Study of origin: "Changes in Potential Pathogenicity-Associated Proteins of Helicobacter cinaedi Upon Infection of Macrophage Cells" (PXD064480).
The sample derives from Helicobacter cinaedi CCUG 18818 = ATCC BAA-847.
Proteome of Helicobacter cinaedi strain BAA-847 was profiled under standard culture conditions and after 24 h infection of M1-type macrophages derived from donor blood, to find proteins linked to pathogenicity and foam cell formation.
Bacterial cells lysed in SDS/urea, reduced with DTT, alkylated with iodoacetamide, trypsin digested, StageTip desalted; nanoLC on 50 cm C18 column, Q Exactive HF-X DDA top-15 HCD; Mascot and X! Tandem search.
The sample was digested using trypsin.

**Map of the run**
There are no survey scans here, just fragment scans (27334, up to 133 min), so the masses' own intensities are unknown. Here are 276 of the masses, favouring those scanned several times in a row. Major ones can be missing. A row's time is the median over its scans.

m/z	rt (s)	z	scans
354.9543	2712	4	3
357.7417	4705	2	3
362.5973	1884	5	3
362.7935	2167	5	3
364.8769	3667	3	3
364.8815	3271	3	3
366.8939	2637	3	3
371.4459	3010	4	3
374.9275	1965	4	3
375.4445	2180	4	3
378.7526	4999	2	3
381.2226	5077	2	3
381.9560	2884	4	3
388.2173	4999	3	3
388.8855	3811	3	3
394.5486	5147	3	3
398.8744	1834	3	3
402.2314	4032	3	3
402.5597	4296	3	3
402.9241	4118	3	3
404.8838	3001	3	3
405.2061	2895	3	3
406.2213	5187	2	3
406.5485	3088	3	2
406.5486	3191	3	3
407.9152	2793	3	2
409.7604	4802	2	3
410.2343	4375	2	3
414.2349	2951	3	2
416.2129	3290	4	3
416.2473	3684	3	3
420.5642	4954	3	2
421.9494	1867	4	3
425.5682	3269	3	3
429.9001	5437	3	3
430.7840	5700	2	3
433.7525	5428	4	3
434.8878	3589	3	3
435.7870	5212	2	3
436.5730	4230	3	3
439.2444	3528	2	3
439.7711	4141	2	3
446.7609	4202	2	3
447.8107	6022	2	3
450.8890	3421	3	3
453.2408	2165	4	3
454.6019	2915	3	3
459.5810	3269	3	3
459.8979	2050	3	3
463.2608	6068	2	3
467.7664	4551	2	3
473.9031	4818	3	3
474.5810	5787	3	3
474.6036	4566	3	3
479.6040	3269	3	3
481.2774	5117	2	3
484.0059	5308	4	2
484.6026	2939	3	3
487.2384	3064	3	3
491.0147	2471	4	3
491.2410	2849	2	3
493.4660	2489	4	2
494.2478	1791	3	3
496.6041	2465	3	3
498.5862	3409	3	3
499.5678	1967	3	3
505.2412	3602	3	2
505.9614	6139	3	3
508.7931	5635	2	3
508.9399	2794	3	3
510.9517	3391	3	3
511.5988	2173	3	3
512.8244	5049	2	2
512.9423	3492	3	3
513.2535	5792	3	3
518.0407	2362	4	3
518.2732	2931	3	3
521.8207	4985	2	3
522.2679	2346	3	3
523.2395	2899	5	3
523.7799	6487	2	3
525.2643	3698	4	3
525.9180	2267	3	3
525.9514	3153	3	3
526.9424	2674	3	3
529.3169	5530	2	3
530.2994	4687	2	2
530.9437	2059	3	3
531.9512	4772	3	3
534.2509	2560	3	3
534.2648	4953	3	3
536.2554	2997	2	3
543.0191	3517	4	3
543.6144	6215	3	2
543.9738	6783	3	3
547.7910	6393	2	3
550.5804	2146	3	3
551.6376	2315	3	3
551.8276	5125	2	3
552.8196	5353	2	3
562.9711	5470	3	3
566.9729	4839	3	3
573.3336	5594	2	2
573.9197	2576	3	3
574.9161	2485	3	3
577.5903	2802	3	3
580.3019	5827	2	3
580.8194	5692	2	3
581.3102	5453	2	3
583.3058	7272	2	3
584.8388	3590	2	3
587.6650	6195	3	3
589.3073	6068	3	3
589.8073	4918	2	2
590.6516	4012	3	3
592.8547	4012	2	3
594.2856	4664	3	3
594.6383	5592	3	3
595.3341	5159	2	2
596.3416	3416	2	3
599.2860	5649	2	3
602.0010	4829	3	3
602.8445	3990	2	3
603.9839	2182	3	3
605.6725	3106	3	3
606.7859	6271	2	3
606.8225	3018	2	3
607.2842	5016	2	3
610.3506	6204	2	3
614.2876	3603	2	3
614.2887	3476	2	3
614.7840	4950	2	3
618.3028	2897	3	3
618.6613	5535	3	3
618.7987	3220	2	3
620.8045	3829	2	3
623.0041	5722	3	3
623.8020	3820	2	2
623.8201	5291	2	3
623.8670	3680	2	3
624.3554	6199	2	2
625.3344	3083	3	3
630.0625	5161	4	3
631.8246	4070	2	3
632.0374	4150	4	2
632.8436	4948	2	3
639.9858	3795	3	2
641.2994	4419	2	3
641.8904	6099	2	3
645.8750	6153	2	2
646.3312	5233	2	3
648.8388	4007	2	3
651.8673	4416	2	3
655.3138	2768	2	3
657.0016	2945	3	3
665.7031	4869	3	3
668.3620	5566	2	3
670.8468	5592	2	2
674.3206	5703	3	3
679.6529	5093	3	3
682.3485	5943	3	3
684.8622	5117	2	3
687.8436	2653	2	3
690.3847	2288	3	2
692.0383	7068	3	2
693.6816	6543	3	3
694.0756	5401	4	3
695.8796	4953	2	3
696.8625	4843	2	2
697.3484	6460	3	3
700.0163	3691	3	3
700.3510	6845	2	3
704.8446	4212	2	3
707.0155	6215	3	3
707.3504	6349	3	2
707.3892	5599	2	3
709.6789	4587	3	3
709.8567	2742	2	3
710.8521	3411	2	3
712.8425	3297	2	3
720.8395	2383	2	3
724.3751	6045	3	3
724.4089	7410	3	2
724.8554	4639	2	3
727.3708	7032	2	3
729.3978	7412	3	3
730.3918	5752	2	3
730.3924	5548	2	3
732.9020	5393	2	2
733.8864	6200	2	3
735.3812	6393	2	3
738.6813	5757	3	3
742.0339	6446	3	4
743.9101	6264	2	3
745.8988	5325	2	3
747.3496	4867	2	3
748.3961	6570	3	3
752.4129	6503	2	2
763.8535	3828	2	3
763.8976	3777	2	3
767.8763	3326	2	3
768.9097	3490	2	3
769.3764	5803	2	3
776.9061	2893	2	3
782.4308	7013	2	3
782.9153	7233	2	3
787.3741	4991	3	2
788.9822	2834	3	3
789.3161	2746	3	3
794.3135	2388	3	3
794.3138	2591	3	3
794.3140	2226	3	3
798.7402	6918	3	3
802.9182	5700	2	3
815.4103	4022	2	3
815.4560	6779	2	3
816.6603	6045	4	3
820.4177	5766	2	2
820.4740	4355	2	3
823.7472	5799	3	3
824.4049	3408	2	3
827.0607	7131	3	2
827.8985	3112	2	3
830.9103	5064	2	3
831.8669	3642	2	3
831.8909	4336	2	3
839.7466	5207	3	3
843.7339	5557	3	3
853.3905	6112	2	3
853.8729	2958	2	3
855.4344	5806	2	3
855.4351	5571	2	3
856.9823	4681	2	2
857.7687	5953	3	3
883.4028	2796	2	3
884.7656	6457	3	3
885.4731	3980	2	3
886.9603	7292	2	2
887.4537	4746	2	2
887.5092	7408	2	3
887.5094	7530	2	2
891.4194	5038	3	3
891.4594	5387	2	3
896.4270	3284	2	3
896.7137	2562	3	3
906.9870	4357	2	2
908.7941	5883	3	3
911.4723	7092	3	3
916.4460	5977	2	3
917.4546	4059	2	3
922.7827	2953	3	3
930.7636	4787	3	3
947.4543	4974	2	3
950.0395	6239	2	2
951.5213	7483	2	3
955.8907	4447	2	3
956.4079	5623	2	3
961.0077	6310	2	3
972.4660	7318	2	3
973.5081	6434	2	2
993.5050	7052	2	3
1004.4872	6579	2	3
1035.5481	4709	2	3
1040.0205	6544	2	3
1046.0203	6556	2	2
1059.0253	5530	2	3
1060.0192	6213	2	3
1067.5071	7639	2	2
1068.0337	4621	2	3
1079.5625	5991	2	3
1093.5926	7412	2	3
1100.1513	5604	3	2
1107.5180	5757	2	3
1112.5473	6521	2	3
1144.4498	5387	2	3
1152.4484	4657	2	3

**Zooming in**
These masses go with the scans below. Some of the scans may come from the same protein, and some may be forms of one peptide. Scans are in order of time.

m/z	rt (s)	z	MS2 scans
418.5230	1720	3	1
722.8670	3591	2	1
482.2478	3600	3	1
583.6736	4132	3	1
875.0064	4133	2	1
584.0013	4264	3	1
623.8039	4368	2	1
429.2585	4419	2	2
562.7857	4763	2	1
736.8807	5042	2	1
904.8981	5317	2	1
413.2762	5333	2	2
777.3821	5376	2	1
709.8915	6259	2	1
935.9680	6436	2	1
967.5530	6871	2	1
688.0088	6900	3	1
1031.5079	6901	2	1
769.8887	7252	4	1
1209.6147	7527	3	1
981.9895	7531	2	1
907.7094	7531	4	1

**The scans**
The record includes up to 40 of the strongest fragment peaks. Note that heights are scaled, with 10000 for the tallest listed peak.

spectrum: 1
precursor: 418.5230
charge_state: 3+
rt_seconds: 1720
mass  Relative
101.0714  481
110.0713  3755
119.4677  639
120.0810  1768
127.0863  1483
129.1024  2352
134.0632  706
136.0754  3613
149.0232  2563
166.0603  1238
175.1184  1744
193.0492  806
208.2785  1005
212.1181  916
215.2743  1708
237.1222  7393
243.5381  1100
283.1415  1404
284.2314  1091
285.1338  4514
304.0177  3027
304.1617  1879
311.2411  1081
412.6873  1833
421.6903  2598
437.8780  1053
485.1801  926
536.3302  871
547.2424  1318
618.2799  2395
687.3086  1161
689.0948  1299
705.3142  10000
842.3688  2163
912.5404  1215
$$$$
Hits:
- TYFHSANEER (prob. 0.99)
From: Protein translocase subunit SecE (secE, A0AAI8QHQ0)
Annotation:
- imm H, 110.0713
- imm F, 120.0810
- imm Y, 136.0754
- y1, 175.1184
- a2, 237.1222
- int FH, 285.1338
- y2, 304.1617
- y7-18^2+, 412.6873
- y7^2+, 421.6903
- y4, 547.2424
- y5, 618.2799
- y6-18, 687.3086
- y6, 705.3142
- y7, 842.3688

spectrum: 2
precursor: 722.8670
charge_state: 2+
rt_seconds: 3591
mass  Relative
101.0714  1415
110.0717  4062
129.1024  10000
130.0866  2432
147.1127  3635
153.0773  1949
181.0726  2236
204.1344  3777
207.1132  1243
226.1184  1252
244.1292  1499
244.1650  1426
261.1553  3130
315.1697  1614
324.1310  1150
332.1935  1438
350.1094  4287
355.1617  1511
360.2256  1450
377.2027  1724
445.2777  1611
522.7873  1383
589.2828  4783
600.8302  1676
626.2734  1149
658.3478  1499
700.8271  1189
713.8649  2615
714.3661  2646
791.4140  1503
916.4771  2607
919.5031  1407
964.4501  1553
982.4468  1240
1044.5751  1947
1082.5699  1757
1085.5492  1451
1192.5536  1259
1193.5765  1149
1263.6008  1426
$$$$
Hits:
- AYQYKDTLMVGR (prob. 0.90)
From: Adenylosuccinate lyase (purB, A0AAI8QGG5)
Annotation:
- imm Q, 101.0714
- a2, 207.1132
- p-18^2+, 713.8649
- p-17^2+, 714.3661
- y7, 791.4140
- y8, 919.5031
- y9, 1082.5699
- y10-17, 1193.5765

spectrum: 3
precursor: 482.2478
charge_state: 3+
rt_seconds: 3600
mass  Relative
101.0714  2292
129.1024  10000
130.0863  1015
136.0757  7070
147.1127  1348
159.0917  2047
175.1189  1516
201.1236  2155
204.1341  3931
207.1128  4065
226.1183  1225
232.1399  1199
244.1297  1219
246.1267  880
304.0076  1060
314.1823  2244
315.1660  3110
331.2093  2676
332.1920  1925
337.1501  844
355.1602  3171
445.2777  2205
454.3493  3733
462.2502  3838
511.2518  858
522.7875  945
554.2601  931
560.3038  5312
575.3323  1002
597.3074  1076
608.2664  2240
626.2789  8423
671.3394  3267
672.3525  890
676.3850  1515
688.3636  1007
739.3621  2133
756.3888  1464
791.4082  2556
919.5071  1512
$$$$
Hits:
- AYQYKDTLMVGR (prob. 0.99)
From: Adenylosuccinate lyase (purB, A0AAI8QGG5)
Annotation:
- imm Q, 101.0714
- imm Y, 136.0757
- y1, 175.1189
- a2, 207.1128
- y2, 232.1399
- y3-17, 314.1823
- y3, 331.2093
- y4, 462.2502
- y5, 575.3323
- y10-17^2+, 597.3074
- y6, 676.3850
- y7, 791.4082
- y8, 919.5071

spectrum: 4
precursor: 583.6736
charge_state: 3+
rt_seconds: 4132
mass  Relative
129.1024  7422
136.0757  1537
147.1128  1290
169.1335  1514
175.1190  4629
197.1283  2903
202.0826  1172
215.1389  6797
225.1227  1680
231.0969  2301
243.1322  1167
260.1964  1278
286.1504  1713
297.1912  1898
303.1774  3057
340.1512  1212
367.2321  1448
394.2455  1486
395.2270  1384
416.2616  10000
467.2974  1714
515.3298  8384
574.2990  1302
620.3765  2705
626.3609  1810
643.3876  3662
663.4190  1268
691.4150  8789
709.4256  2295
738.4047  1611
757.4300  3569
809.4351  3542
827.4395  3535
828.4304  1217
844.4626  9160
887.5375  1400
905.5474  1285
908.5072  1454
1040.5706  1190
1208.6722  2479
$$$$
Hits:
- ELGLKPAPVSNQVIQR (prob. 0.99)
From: Adenylosuccinate lyase (purB, A0AAI8QGG5)
Annotation:
- int PV-28, 169.1335
- y1, 175.1190
- int PV, 197.1283
- int SN, 202.0826
- a2, 215.1389
- b2-18, 225.1227
- b2, 243.1322
- y2-17, 286.1504
- int KPA, 297.1912
- y2, 303.1774
- int KPAP, 394.2455
- b4-18, 395.2270
- y3, 416.2616
- y4, 515.3298
- b6-18, 620.3765
- y5-17, 626.3609
- y5, 643.3876
- b7-18, 691.4150
- b7, 709.4256
- y6, 757.4300
- y7-17, 827.4395
- y7, 844.4626
- b9-18, 887.5375
- b9, 905.5474
- y11, 1208.6722

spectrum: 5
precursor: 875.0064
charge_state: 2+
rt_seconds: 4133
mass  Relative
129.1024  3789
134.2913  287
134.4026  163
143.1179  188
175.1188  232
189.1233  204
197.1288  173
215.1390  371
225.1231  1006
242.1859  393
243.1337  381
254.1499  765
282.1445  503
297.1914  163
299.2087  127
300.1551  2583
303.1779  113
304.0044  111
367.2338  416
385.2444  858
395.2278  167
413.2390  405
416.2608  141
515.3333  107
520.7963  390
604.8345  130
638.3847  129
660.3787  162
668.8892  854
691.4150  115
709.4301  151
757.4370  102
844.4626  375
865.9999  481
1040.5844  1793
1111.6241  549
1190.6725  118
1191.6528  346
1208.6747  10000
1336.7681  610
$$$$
Same neutral mass as scan 4, at another charge and at about the same time. Recurring here: that scan's b7, y1, y2, y3, y4, y6, y7 and y11.
Hits:
- ELGLKPAPVSNQVIQR (prob. 0.99)
From: Adenylosuccinate lyase (purB, A0AAI8QGG5)
Annotation:
- y1, 175.1188
- int PV, 197.1288
- a2, 215.1390
- b2-18, 225.1231
- int LK, 242.1859
- b2, 243.1337
- b3-18, 282.1445
- int KPA, 297.1914
- int GLK, 299.2087
- b3, 300.1551
- y2, 303.1779
- a4, 385.2444
- b4-18, 395.2278
- b4, 413.2390
- y3, 416.2608
- y4, 515.3333
- y9^2+, 520.7963
- y11^2+, 604.8345
- b6, 638.3847
- y12-17^2+, 660.3787
- y12^2+, 668.8892
- b7-18, 691.4150
- b7, 709.4301
- y6, 757.4370
- y7, 844.4626
- p-18^2+, 865.9999
- y9, 1040.5844
- y10, 1111.6241
- y11-18, 1190.6725
- y11-17, 1191.6528
- y11, 1208.6747
- y12, 1336.7681

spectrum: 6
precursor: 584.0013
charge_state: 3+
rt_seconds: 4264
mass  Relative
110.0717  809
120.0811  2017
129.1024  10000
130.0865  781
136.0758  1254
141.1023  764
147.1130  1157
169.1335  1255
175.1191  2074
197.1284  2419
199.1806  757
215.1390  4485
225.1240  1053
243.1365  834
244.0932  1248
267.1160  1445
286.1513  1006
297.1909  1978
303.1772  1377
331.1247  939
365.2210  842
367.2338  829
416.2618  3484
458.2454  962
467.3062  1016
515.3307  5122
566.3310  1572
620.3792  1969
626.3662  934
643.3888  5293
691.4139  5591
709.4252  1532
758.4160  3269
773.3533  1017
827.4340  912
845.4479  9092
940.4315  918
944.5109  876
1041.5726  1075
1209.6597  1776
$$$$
Relative to scan 4, this peptide measures about 0.98 Da heavier. Recurring here: that scan's b2, b7, y1, y2, y3, y4 and y5. Shifted by that mass: that scan's y6 to 758.4160, y7 to 845.4479, y11 to 1209.6597.
Hits:
- ELGLKPAPVSN[+0.9840]QVIQR (prob. 0.99)
From: Adenylosuccinate lyase (purB, A0AAI8QGG5)
Annotation:
- int PV-28, 169.1335
- y1, 175.1191
- int PV, 197.1284
- a2, 215.1390
- b2-18, 225.1240
- b2, 243.1365
- int N[+0.9840]Q, 244.0932
- y2-17, 286.1513
- int KPA, 297.1909
- y2, 303.1772
- int SN[+0.9840]Q, 331.1247
- int PAPV, 365.2210
- y3, 416.2618
- y4, 515.3307
- b6-18, 620.3792
- y5-17, 626.3662
- y5, 643.3888
- b7-18, 691.4139
- b7, 709.4252
- y6, 758.4160
- y7-18, 827.4340
- y7, 845.4479
- y8, 944.5109
- y9, 1041.5726
- y11, 1209.6597

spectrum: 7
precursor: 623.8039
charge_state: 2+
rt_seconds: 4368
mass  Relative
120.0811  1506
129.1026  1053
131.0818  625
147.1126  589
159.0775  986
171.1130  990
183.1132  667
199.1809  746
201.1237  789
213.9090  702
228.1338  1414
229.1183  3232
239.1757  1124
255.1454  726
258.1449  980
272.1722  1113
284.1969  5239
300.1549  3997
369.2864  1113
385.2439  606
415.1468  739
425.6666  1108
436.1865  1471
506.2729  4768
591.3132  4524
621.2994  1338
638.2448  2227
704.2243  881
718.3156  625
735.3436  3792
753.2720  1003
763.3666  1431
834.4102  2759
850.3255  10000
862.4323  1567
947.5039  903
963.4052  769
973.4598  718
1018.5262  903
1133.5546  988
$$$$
Hits:
- LGLIPDSDC[+57.0215]EK (prob. 0.99)
From: Adenylosuccinate lyase (purB, A0AAI8QGG5)
Annotation:
- y1-18, 129.1026
- y1, 147.1126
- b2, 171.1130
- y2-18, 258.1449
- b3, 284.1969
- int PDSD, 415.1468
- y7^2+, 425.6666
- y3, 436.1865
- y5, 638.2448
- int PDSDC[+57.0215]E, 704.2243
- y6, 753.2720
- y7, 850.3255
- y8, 963.4052

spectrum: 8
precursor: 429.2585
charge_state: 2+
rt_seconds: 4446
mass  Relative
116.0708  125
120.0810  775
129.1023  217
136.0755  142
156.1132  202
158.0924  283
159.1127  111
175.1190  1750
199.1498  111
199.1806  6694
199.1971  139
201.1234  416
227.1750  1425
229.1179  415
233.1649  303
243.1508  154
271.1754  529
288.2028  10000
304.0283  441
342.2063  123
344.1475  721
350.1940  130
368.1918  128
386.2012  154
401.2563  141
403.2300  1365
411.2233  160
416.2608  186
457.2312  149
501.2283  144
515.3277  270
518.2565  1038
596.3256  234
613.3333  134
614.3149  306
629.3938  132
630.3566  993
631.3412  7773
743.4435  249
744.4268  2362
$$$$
Hits:
- IILDDIR (prob. 0.99)
From: Adenylosuccinate lyase (purB, A0AAI8QGG5)
Annotation:
- y1-17, 158.0924
- y1, 175.1190
- a2, 199.1806
- int LD-28, 201.1234
- b2, 227.1750
- int LD, 229.1179
- y2-17, 271.1754
- y2, 288.2028
- int LDD, 344.1475
- y3-17, 386.2012
- y3, 403.2300
- int ILDD, 457.2312
- y4-17, 501.2283
- y4, 518.2565
- y5-18, 613.3333
- y5-17, 614.3149
- y5, 631.3412
- y6, 744.4268

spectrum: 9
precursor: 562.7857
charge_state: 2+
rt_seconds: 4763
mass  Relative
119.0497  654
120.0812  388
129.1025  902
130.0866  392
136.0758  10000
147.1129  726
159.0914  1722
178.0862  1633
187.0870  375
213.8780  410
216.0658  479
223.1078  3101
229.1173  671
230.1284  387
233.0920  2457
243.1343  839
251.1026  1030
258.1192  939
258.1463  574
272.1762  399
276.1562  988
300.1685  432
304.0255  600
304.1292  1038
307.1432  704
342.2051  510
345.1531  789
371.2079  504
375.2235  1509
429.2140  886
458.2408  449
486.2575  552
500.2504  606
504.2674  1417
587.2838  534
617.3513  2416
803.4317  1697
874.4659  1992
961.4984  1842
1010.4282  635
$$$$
Hits:
- YSAWLEVEK (prob. 0.99)
From: Adenylosuccinate lyase (purB, A0AAI8QGG5)
Annotation:
- y1-18, 129.1025
- y1-17, 130.0866
- imm Y, 136.0758
- y1, 147.1129
- imm W, 159.0914
- a2, 223.1078
- int EV, 229.1173
- b2-18, 233.0920
- int LE, 243.1343
- b2, 251.1026
- y2-18, 258.1463
- int WL-28, 272.1762
- y2, 276.1562
- int WL, 300.1685
- b3-18, 304.1292
- int LEV, 342.2051
- int SAW, 345.1531
- int AWL, 371.2079
- y3, 375.2235
- int WLE, 429.2140
- int SAWL, 458.2408
- y4-18, 486.2575
- int AWLE, 500.2504
- y4, 504.2674
- y5, 617.3513
- y6, 803.4317
- y7, 874.4659
- y8, 961.4984

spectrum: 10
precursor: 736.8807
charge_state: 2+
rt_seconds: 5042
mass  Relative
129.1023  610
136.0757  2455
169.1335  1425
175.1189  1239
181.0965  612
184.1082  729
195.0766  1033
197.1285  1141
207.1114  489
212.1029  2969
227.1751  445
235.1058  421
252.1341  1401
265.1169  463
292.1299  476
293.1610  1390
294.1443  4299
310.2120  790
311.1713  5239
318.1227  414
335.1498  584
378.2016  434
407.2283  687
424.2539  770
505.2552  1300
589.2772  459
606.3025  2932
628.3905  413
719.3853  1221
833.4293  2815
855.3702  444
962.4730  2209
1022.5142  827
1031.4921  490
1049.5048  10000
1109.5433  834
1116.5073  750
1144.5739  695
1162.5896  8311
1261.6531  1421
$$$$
Hits:
- NPVLSENITGLC[+57.0215]R (prob. 0.99)
From: Adenylosuccinate lyase (purB, A0AAI8QGG5)
Annotation:
- int PV-28, 169.1335
- y1, 175.1189
- a2, 184.1082
- b2-17, 195.0766
- int PV, 197.1285
- b2, 212.1029
- b3-18, 293.1610
- b3-17, 294.1443
- int PVL, 310.2120
- b3, 311.1713
- y2-17, 318.1227
- y2, 335.1498
- b4-17, 407.2283
- b4, 424.2539
- y4, 505.2552
- y5-17, 589.2772
- y5, 606.3025
- y6, 719.3853
- y7, 833.4293
- y8, 962.4730
- y9-18, 1031.4921
- y9, 1049.5048
- y10-18, 1144.5739
- y10, 1162.5896
- y11, 1261.6531

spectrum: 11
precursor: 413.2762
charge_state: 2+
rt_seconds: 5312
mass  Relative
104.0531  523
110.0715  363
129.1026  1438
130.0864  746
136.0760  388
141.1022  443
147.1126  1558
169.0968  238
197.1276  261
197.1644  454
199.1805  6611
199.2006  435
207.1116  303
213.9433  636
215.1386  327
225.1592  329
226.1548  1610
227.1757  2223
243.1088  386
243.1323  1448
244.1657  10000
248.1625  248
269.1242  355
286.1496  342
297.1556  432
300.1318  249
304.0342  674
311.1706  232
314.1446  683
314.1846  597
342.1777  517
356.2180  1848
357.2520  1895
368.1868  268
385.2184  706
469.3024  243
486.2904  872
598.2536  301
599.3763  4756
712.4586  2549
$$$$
Hits:
- ILLELPK (prob. 0.99)
From: Adenylosuccinate lyase (purB, A0AAI8QGG5)
Annotation:
- y1-18, 129.1026
- y1-17, 130.0864
- y1, 147.1126
- a2, 199.1805
- int LE-28, 215.1386
- y2-18, 226.1548
- b2, 227.1757
- int LE, 243.1323
- y2, 244.1657
- int LLE, 356.2180
- y3, 357.2520
- b4, 469.3024
- y4, 486.2904
- y5, 599.3763
- y6, 712.4586

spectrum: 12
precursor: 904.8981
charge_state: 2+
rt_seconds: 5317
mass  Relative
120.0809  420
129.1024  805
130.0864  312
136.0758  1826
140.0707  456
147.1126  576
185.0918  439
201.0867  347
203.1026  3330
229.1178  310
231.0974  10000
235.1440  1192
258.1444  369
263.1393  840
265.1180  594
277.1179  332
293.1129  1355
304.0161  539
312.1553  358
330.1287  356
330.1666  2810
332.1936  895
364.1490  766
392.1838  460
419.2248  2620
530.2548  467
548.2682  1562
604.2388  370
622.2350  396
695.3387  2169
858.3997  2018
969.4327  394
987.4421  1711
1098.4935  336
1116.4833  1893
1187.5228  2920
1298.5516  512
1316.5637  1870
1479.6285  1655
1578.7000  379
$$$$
Hits:
- TEVYEAEEYFESGQK (prob. 0.99)
From: Adenylosuccinate lyase (purB, A0AAI8QGG5)
Annotation:
- imm F, 120.0809
- y1-18, 129.1024
- y1-17, 130.0864
- imm Y, 136.0758
- y1, 147.1126
- int EA, 201.0867
- a2, 203.1026
- int EV, 229.1178
- b2, 231.0974
- int VY-28, 235.1440
- y2-17, 258.1444
- int VY, 263.1393
- int YE-28, 265.1180
- int FE, 277.1179
- int YE, 293.1129
- b3-18, 312.1553
- int EAE, 330.1287
- b3, 330.1666
- y3, 332.1936
- int YEA, 364.1490
- int EVY, 392.1838
- y4, 419.2248
- y5-18, 530.2548
- y5, 548.2682
- y6, 695.3387
- y7, 858.3997
- y8-18, 969.4327
- y8, 987.4421
- y9, 1116.4833
- y10, 1187.5228
- y11-18, 1298.5516
- y11, 1316.5637
- y12, 1479.6285
- y13, 1578.7000

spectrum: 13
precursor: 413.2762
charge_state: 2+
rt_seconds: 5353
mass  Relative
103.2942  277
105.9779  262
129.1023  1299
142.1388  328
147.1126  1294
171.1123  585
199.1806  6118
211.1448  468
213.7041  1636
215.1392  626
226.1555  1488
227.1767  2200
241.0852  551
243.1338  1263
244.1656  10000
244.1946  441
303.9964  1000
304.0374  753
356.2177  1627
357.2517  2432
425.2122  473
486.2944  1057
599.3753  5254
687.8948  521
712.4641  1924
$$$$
The same precursor as scan 11. Shared peaks include that scan's b2, y1, y2, y3, y4, y5 and y6.
Hits:
- ILLELPK (prob. 0.99)
From: Adenylosuccinate lyase (purB, A0AAI8QGG5)
Annotation:
- y1-18, 129.1023
- y1, 147.1126
- a2, 199.1806
- int LP, 211.1448
- int LE-28, 215.1392
- y2-18, 226.1555
- b2, 227.1767
- int LE, 243.1338
- y2, 244.1656
- int LLE, 356.2177
- y3, 357.2517
- y4, 486.2944
- y5, 599.3753
- y6, 712.4641

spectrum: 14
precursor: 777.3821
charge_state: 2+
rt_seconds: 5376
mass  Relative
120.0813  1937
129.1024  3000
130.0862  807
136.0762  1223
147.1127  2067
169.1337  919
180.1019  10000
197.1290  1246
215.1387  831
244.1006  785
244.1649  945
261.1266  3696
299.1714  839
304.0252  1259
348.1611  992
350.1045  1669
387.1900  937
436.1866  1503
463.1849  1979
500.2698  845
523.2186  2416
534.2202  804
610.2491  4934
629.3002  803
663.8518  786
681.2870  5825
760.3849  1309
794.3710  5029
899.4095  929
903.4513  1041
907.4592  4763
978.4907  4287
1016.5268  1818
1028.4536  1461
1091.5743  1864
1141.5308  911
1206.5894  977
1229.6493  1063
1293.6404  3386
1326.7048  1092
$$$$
Hits:
- LM[+15.9949]SDLALLASSC[+57.0215]EK (prob. 0.99)
From: Adenylosuccinate lyase (purB, A0AAI8QGG5)
Annotation:
- y1-18, 129.1024
- y1-17, 130.0862
- y1, 147.1127
- b2-64, 197.1290
- b2, 261.1266
- b3, 348.1611
- int M[+15.9949]SD, 350.1045
- int SDLA, 387.1900
- y3, 436.1866
- b4, 463.1849
- y4, 523.2186
- y5, 610.2491
- b6-18, 629.3002
- y6, 681.2870
- b7, 760.3849
- y7, 794.3710
- y8, 907.4592
- y9, 978.4907
- y10, 1091.5743
- y12, 1293.6404

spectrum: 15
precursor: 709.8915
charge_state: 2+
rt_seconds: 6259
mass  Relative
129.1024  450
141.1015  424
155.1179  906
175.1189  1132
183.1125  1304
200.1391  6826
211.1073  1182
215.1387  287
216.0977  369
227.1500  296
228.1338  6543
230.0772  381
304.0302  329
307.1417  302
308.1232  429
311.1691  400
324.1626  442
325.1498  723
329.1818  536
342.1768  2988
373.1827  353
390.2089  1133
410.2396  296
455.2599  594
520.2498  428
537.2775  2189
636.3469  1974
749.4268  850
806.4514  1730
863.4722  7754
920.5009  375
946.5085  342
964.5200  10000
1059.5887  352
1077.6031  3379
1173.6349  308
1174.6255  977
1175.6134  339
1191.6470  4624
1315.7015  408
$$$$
Hits:
- NLNLTGGLVFSQR (prob. 0.99)
From: Adenylosuccinate lyase (purB, A0AAI8QGG5)
Annotation:
- y1, 175.1189
- a2, 200.1391
- b2-17, 211.1073
- int LT, 215.1387
- int SQ, 216.0977
- b2, 228.1338
- int NLT-18, 311.1691
- b3-18, 324.1626
- b3-17, 325.1498
- int NLT, 329.1818
- b3, 342.1768
- y3-17, 373.1827
- y3, 390.2089
- b4, 455.2599
- y4-17, 520.2498
- y4, 537.2775
- y5, 636.3469
- y6, 749.4268
- y7, 806.4514
- y8, 863.4722
- y9-18, 946.5085
- y9, 964.5200
- y10-18, 1059.5887
- y10, 1077.6031
- y11-18, 1173.6349
- y11-17, 1174.6255
- y11, 1191.6470

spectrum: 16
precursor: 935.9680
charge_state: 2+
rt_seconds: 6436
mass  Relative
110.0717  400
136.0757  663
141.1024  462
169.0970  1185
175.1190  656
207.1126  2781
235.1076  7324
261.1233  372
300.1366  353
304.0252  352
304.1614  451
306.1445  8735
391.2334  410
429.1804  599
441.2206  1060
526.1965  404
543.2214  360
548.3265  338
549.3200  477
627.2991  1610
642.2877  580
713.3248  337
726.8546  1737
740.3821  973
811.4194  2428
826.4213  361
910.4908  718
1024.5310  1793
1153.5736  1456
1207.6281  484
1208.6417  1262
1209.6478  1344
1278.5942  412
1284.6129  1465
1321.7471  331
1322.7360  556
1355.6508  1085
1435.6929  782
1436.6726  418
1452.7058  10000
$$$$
Hits:
- AYALPAMENVALWHER (prob. 0.99)
From: Adenylosuccinate lyase (purB, A0AAI8QGG5)
Annotation:
- imm H, 110.0717
- imm Y, 136.0757
- int PA-28, 141.1024
- int PA, 169.0970
- y1, 175.1190
- a2, 207.1126
- b2, 235.1076
- int PAM, 300.1366
- y2, 304.1614
- b3, 306.1445
- int PAME, 429.1804
- y3, 441.2206
- int PAMEN, 543.2214
- y4, 627.2991
- int PAMENV, 642.2877
- y12^2+, 726.8546
- y5, 740.3821
- y6, 811.4194
- y7, 910.4908
- y8, 1024.5310
- y9, 1153.5736
- y10, 1284.6129
- y11, 1355.6508
- y12, 1452.7058

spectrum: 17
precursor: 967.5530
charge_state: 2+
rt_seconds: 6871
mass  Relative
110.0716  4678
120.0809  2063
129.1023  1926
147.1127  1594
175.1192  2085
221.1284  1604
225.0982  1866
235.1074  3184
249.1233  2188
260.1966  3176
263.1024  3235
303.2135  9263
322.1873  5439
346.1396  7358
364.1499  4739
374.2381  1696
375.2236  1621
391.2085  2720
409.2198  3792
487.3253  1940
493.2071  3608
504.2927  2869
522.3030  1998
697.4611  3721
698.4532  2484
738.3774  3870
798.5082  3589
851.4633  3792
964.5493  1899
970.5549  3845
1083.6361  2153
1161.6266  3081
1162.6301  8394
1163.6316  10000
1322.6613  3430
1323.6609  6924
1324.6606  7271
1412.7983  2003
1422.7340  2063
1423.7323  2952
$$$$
Hits: unidentified

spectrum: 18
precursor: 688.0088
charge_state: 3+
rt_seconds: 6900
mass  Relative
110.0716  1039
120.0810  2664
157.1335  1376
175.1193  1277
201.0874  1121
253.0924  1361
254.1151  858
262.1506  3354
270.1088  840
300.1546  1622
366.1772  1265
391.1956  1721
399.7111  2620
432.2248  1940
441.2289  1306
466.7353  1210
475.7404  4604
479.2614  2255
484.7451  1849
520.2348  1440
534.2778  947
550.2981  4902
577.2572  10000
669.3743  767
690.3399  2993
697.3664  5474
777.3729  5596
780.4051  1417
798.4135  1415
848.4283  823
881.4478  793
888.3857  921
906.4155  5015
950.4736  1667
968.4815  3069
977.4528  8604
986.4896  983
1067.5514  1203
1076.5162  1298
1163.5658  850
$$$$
Hits:
- HDLIAFTTSVAESLGEESR (prob. 0.99)
From: Adenylosuccinate lyase (purB, A0AAI8QGG5)
Annotation:
- imm H, 110.0716
- imm F, 120.0810
- y1, 175.1193
- int AE, 201.0874
- b2, 253.0924
- y2, 262.1506
- int VAE, 300.1546
- b3, 366.1772
- y3, 391.1956
- b7^2+, 399.7111
- b8-18^2+, 441.2289
- b4, 479.2614
- b9-18^2+, 484.7451
- y4, 520.2348
- b10-18^2+, 534.2778
- b5, 550.2981
- y5, 577.2572
- a6, 669.3743
- y6, 690.3399
- b6, 697.3664
- y7, 777.3729
- b7-18, 780.4051
- b7, 798.4135
- b8-18, 881.4478
- y8, 906.4155
- b9-18, 968.4815
- y9, 977.4528
- b9, 986.4896
- b10-18, 1067.5514
- y10, 1076.5162

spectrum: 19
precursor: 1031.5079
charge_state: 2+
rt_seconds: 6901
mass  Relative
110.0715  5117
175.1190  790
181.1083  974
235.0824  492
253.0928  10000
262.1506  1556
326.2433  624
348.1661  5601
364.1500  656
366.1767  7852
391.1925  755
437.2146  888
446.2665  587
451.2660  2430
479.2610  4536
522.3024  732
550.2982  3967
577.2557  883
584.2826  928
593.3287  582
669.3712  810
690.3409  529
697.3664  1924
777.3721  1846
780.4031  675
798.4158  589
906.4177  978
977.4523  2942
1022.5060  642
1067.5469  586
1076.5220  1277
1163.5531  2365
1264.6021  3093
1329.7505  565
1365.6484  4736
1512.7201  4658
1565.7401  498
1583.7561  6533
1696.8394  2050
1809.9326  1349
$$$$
Same neutral mass as scan 18, at another charge and at about the same time. Recurring here: that scan's y2, y3, y5, y6, y7, y8, y9 and y10.
Hits:
- HDLIAFTTSVAESLGEESR (prob. 0.99)
From: Adenylosuccinate lyase (purB, A0AAI8QGG5)
Annotation:
- imm H, 110.0715
- y1, 175.1190
- b2-18, 235.0824
- b2, 253.0928
- y2, 262.1506
- b3-18, 348.1661
- b3, 366.1767
- y3, 391.1925
- a4, 451.2660
- b4, 479.2610
- a5, 522.3024
- b5, 550.2982
- y5, 577.2557
- a6, 669.3712
- y6, 690.3409
- b6, 697.3664
- y7, 777.3721
- b7-18, 780.4031
- b7, 798.4158
- y8, 906.4177
- y9, 977.4523
- p-18^2+, 1022.5060
- b10-18, 1067.5469
- y10, 1076.5220
- y11, 1163.5531
- y12, 1264.6021
- y13, 1365.6484
- y14, 1512.7201
- y15-18, 1565.7401
- y15, 1583.7561
- y16, 1696.8394
- y17, 1809.9326

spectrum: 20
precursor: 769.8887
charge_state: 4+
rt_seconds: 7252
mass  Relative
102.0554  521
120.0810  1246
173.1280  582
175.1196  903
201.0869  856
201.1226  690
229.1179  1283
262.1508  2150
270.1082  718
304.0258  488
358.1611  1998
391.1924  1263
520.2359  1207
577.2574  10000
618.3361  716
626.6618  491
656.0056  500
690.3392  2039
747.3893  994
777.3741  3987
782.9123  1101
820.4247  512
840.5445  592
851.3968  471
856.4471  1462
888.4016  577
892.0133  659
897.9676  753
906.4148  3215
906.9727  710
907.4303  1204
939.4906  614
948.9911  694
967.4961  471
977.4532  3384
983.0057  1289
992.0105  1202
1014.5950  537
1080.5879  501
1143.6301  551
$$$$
Against scan 18, the neutral mass is about 1014.52 Da heavier. The peaks in common include that scan's y2, y3, y4, y5, y6, y7, y8 and y9. Shifted by that mass, divided by the ion's charge: that scan's b7^2+ to 906.9727 (b16^2+ here).
Hits:
- IDEIESVTKHDLIAFTTSVAESLGEESR (prob. 0.99)
From: Adenylosuccinate lyase (purB, A0AAI8QGG5)
Annotation:
- imm E, 102.0554
- imm F, 120.0810
- y1, 175.1196
- int AE, 201.0869
- a2, 201.1226
- b2, 229.1179
- y2, 262.1508
- b3, 358.1611
- y3, 391.1924
- y4, 520.2359
- y5, 577.2574
- y6, 690.3392
- b13^2+, 747.3893
- y7, 777.3741
- b14^2+, 782.9123
- b15^2+, 856.4471
- y8-18, 888.4016
- b16-18^2+, 897.9676
- y8, 906.4148
- b16^2+, 906.9727
- b17-17^2+, 948.9911
- y9, 977.4532
- b18-18^2+, 992.0105

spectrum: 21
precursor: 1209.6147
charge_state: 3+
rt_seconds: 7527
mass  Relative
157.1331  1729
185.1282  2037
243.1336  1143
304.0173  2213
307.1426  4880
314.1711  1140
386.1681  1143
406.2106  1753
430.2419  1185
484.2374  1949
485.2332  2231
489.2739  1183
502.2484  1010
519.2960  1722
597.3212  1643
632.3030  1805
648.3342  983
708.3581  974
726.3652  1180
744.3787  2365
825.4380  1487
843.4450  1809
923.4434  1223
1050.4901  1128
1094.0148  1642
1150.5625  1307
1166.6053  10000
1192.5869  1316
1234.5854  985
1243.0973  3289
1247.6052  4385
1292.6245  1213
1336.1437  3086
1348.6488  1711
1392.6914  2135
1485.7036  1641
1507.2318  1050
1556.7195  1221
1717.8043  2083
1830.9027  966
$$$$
Hits:
- ALESTLEVISVGQLSGAMGNLAHTPMELEELVC[+57.0215]K (prob. 0.99)
From: Adenylosuccinate lyase (purB, A0AAI8QGG5)
Annotation:
- a2, 157.1331
- b2, 185.1282
- int LE, 243.1336
- y2, 307.1426
- b3, 314.1711
- y3, 406.2106
- b5-18, 484.2374
- b5, 502.2484
- y4, 519.2960
- b6-18, 597.3212
- y5, 648.3342
- b7-18, 726.3652
- b7, 744.3787
- b8-18, 825.4380
- b8, 843.4450
- y19^2+, 1050.4901
- y20^2+, 1094.0148
- y23-17^2+, 1234.5854
- y23^2+, 1243.0973
- y10, 1247.6052
- y24^2+, 1292.6245
- y25^2+, 1336.1437
- y11, 1348.6488
- y26^2+, 1392.6914
- y12, 1485.7036

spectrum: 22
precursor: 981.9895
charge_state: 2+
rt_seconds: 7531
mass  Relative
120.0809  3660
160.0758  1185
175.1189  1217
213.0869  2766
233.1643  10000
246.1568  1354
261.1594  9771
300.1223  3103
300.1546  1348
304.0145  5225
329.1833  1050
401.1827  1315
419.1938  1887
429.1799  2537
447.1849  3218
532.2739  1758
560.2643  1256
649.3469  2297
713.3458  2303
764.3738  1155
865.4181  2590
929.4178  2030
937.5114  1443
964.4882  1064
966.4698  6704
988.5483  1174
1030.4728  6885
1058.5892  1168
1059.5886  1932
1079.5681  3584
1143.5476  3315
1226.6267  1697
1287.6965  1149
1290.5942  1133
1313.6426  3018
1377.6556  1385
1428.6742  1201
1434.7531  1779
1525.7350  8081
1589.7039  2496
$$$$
Hits:
- FILPDSFITTDFM[+15.9949]LMR (prob. 0.55)
- FILPDSFITTDFMLM[+15.9949]R (prob. 0.45)
From: Adenylosuccinate lyase (purB, A0AAI8QGG5)
Annotation (first sequence):
- imm F, 120.0809
- y1, 175.1189
- a2, 233.1643
- b2, 261.1594
- int PDSF, 447.1849
- y5-64, 649.3469
- y5, 713.3458
- y6-64, 764.3738
- y7-64, 865.4181
- y7, 929.4178
- y8-64, 966.4698
- y8, 1030.4728
- y9, 1143.5476
- y10-64, 1226.6267
- y11, 1377.6556
- y12-64, 1428.6742
- y13-64, 1525.7350
- y13, 1589.7039

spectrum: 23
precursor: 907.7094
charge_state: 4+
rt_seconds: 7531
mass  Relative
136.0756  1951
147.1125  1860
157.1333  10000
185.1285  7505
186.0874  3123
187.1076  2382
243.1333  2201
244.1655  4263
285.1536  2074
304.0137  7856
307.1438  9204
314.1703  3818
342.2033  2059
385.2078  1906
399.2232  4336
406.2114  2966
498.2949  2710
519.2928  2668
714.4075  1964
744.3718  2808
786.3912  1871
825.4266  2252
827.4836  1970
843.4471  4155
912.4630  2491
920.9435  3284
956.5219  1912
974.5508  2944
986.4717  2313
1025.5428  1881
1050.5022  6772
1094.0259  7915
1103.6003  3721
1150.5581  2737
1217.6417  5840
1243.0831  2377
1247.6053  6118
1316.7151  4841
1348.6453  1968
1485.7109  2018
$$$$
Hits:
- ALESTLEVISVGQLSGAMGNLAHTPMELEELVC[+57.0215]K isolated at M+1 (prob. 0.99)
From: Adenylosuccinate lyase (purB, A0AAI8QGG5)
Annotation:
- y1, 147.1125
- a2, 157.1333
- b2, 185.1285
- int GQ, 186.0874
- int SV, 187.1076
- int LE, 243.1333
- int VGQ, 285.1536
- y2, 307.1438
- b3, 314.1703
- int LEV, 342.2033
- y3, 406.2114
- y4, 519.2928
- b7, 744.3718
- b8-18, 825.4266
- b8, 843.4471
- y16^2+, 920.9435
- b9, 956.5219
- y17^2+, 986.4717
- b10-18, 1025.5428
- y19^2+, 1050.5022
- y20^2+, 1094.0259
- y9, 1150.5581
- y23^2+, 1243.0831
- y10, 1247.6053
- y11, 1348.6453
- y12, 1485.7109

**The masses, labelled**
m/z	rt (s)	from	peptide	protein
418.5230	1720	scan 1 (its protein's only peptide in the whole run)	TYFHSANEER	secE (rests on one peptide)
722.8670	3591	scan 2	AYQYKDTLMVGR	purB
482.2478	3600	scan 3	AYQYKDTLMVGR	purB
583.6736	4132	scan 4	ELGLKPAPVSNQVIQR	purB
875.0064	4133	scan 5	ELGLKPAPVSNQVIQR	purB
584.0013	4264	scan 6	ELGLKPAPVSN[+0.9840]QVIQR	purB
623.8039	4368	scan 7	LGLIPDSDC[+57.0215]EK	purB
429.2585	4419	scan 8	IILDDIR	purB
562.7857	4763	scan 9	YSAWLEVEK	purB
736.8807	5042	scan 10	NPVLSENITGLC[+57.0215]R	purB
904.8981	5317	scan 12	TEVYEAEEYFESGQK	purB
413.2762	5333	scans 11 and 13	ILLELPK	purB
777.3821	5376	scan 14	LM[+15.9949]SDLALLASSC[+57.0215]EK	purB
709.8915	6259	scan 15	NLNLTGGLVFSQR	purB
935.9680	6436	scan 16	AYALPAMENVALWHER	purB
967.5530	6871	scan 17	unassigned	-
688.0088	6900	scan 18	HDLIAFTTSVAESLGEESR	purB
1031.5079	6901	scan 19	HDLIAFTTSVAESLGEESR	purB
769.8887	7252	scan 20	IDEIESVTKHDLIAFTTSVAESLGEESR	purB
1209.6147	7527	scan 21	ALESTLEVISVGQLSGAMGNLAHTPMELEELVC[+57.0215]K	purB
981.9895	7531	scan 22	FILPDSFITTDFM[+15.9949]LMR (site uncertain)	purB
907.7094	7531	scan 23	ALESTLEVISVGQLSGAMGNLAHTPMELEELVC[+57.0215]K isolated at M+1	purB

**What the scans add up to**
- Scans 2, 3, 4, 5, 6, 7, 8, 9, 10, 11, 12, 13, 14, 15, 16, 18, 19, 20, 21, 22 and 23: 15 peptides of Adenylosuccinate lyase (purB, A0AAI8QGG5). These scans cover residues 20-28, 37-47, 59-86, 112-118, 128-139, 167-216, 222-235, 246-260, 270-282, 286-301, 311-326 and 344-363 of its 442 residues.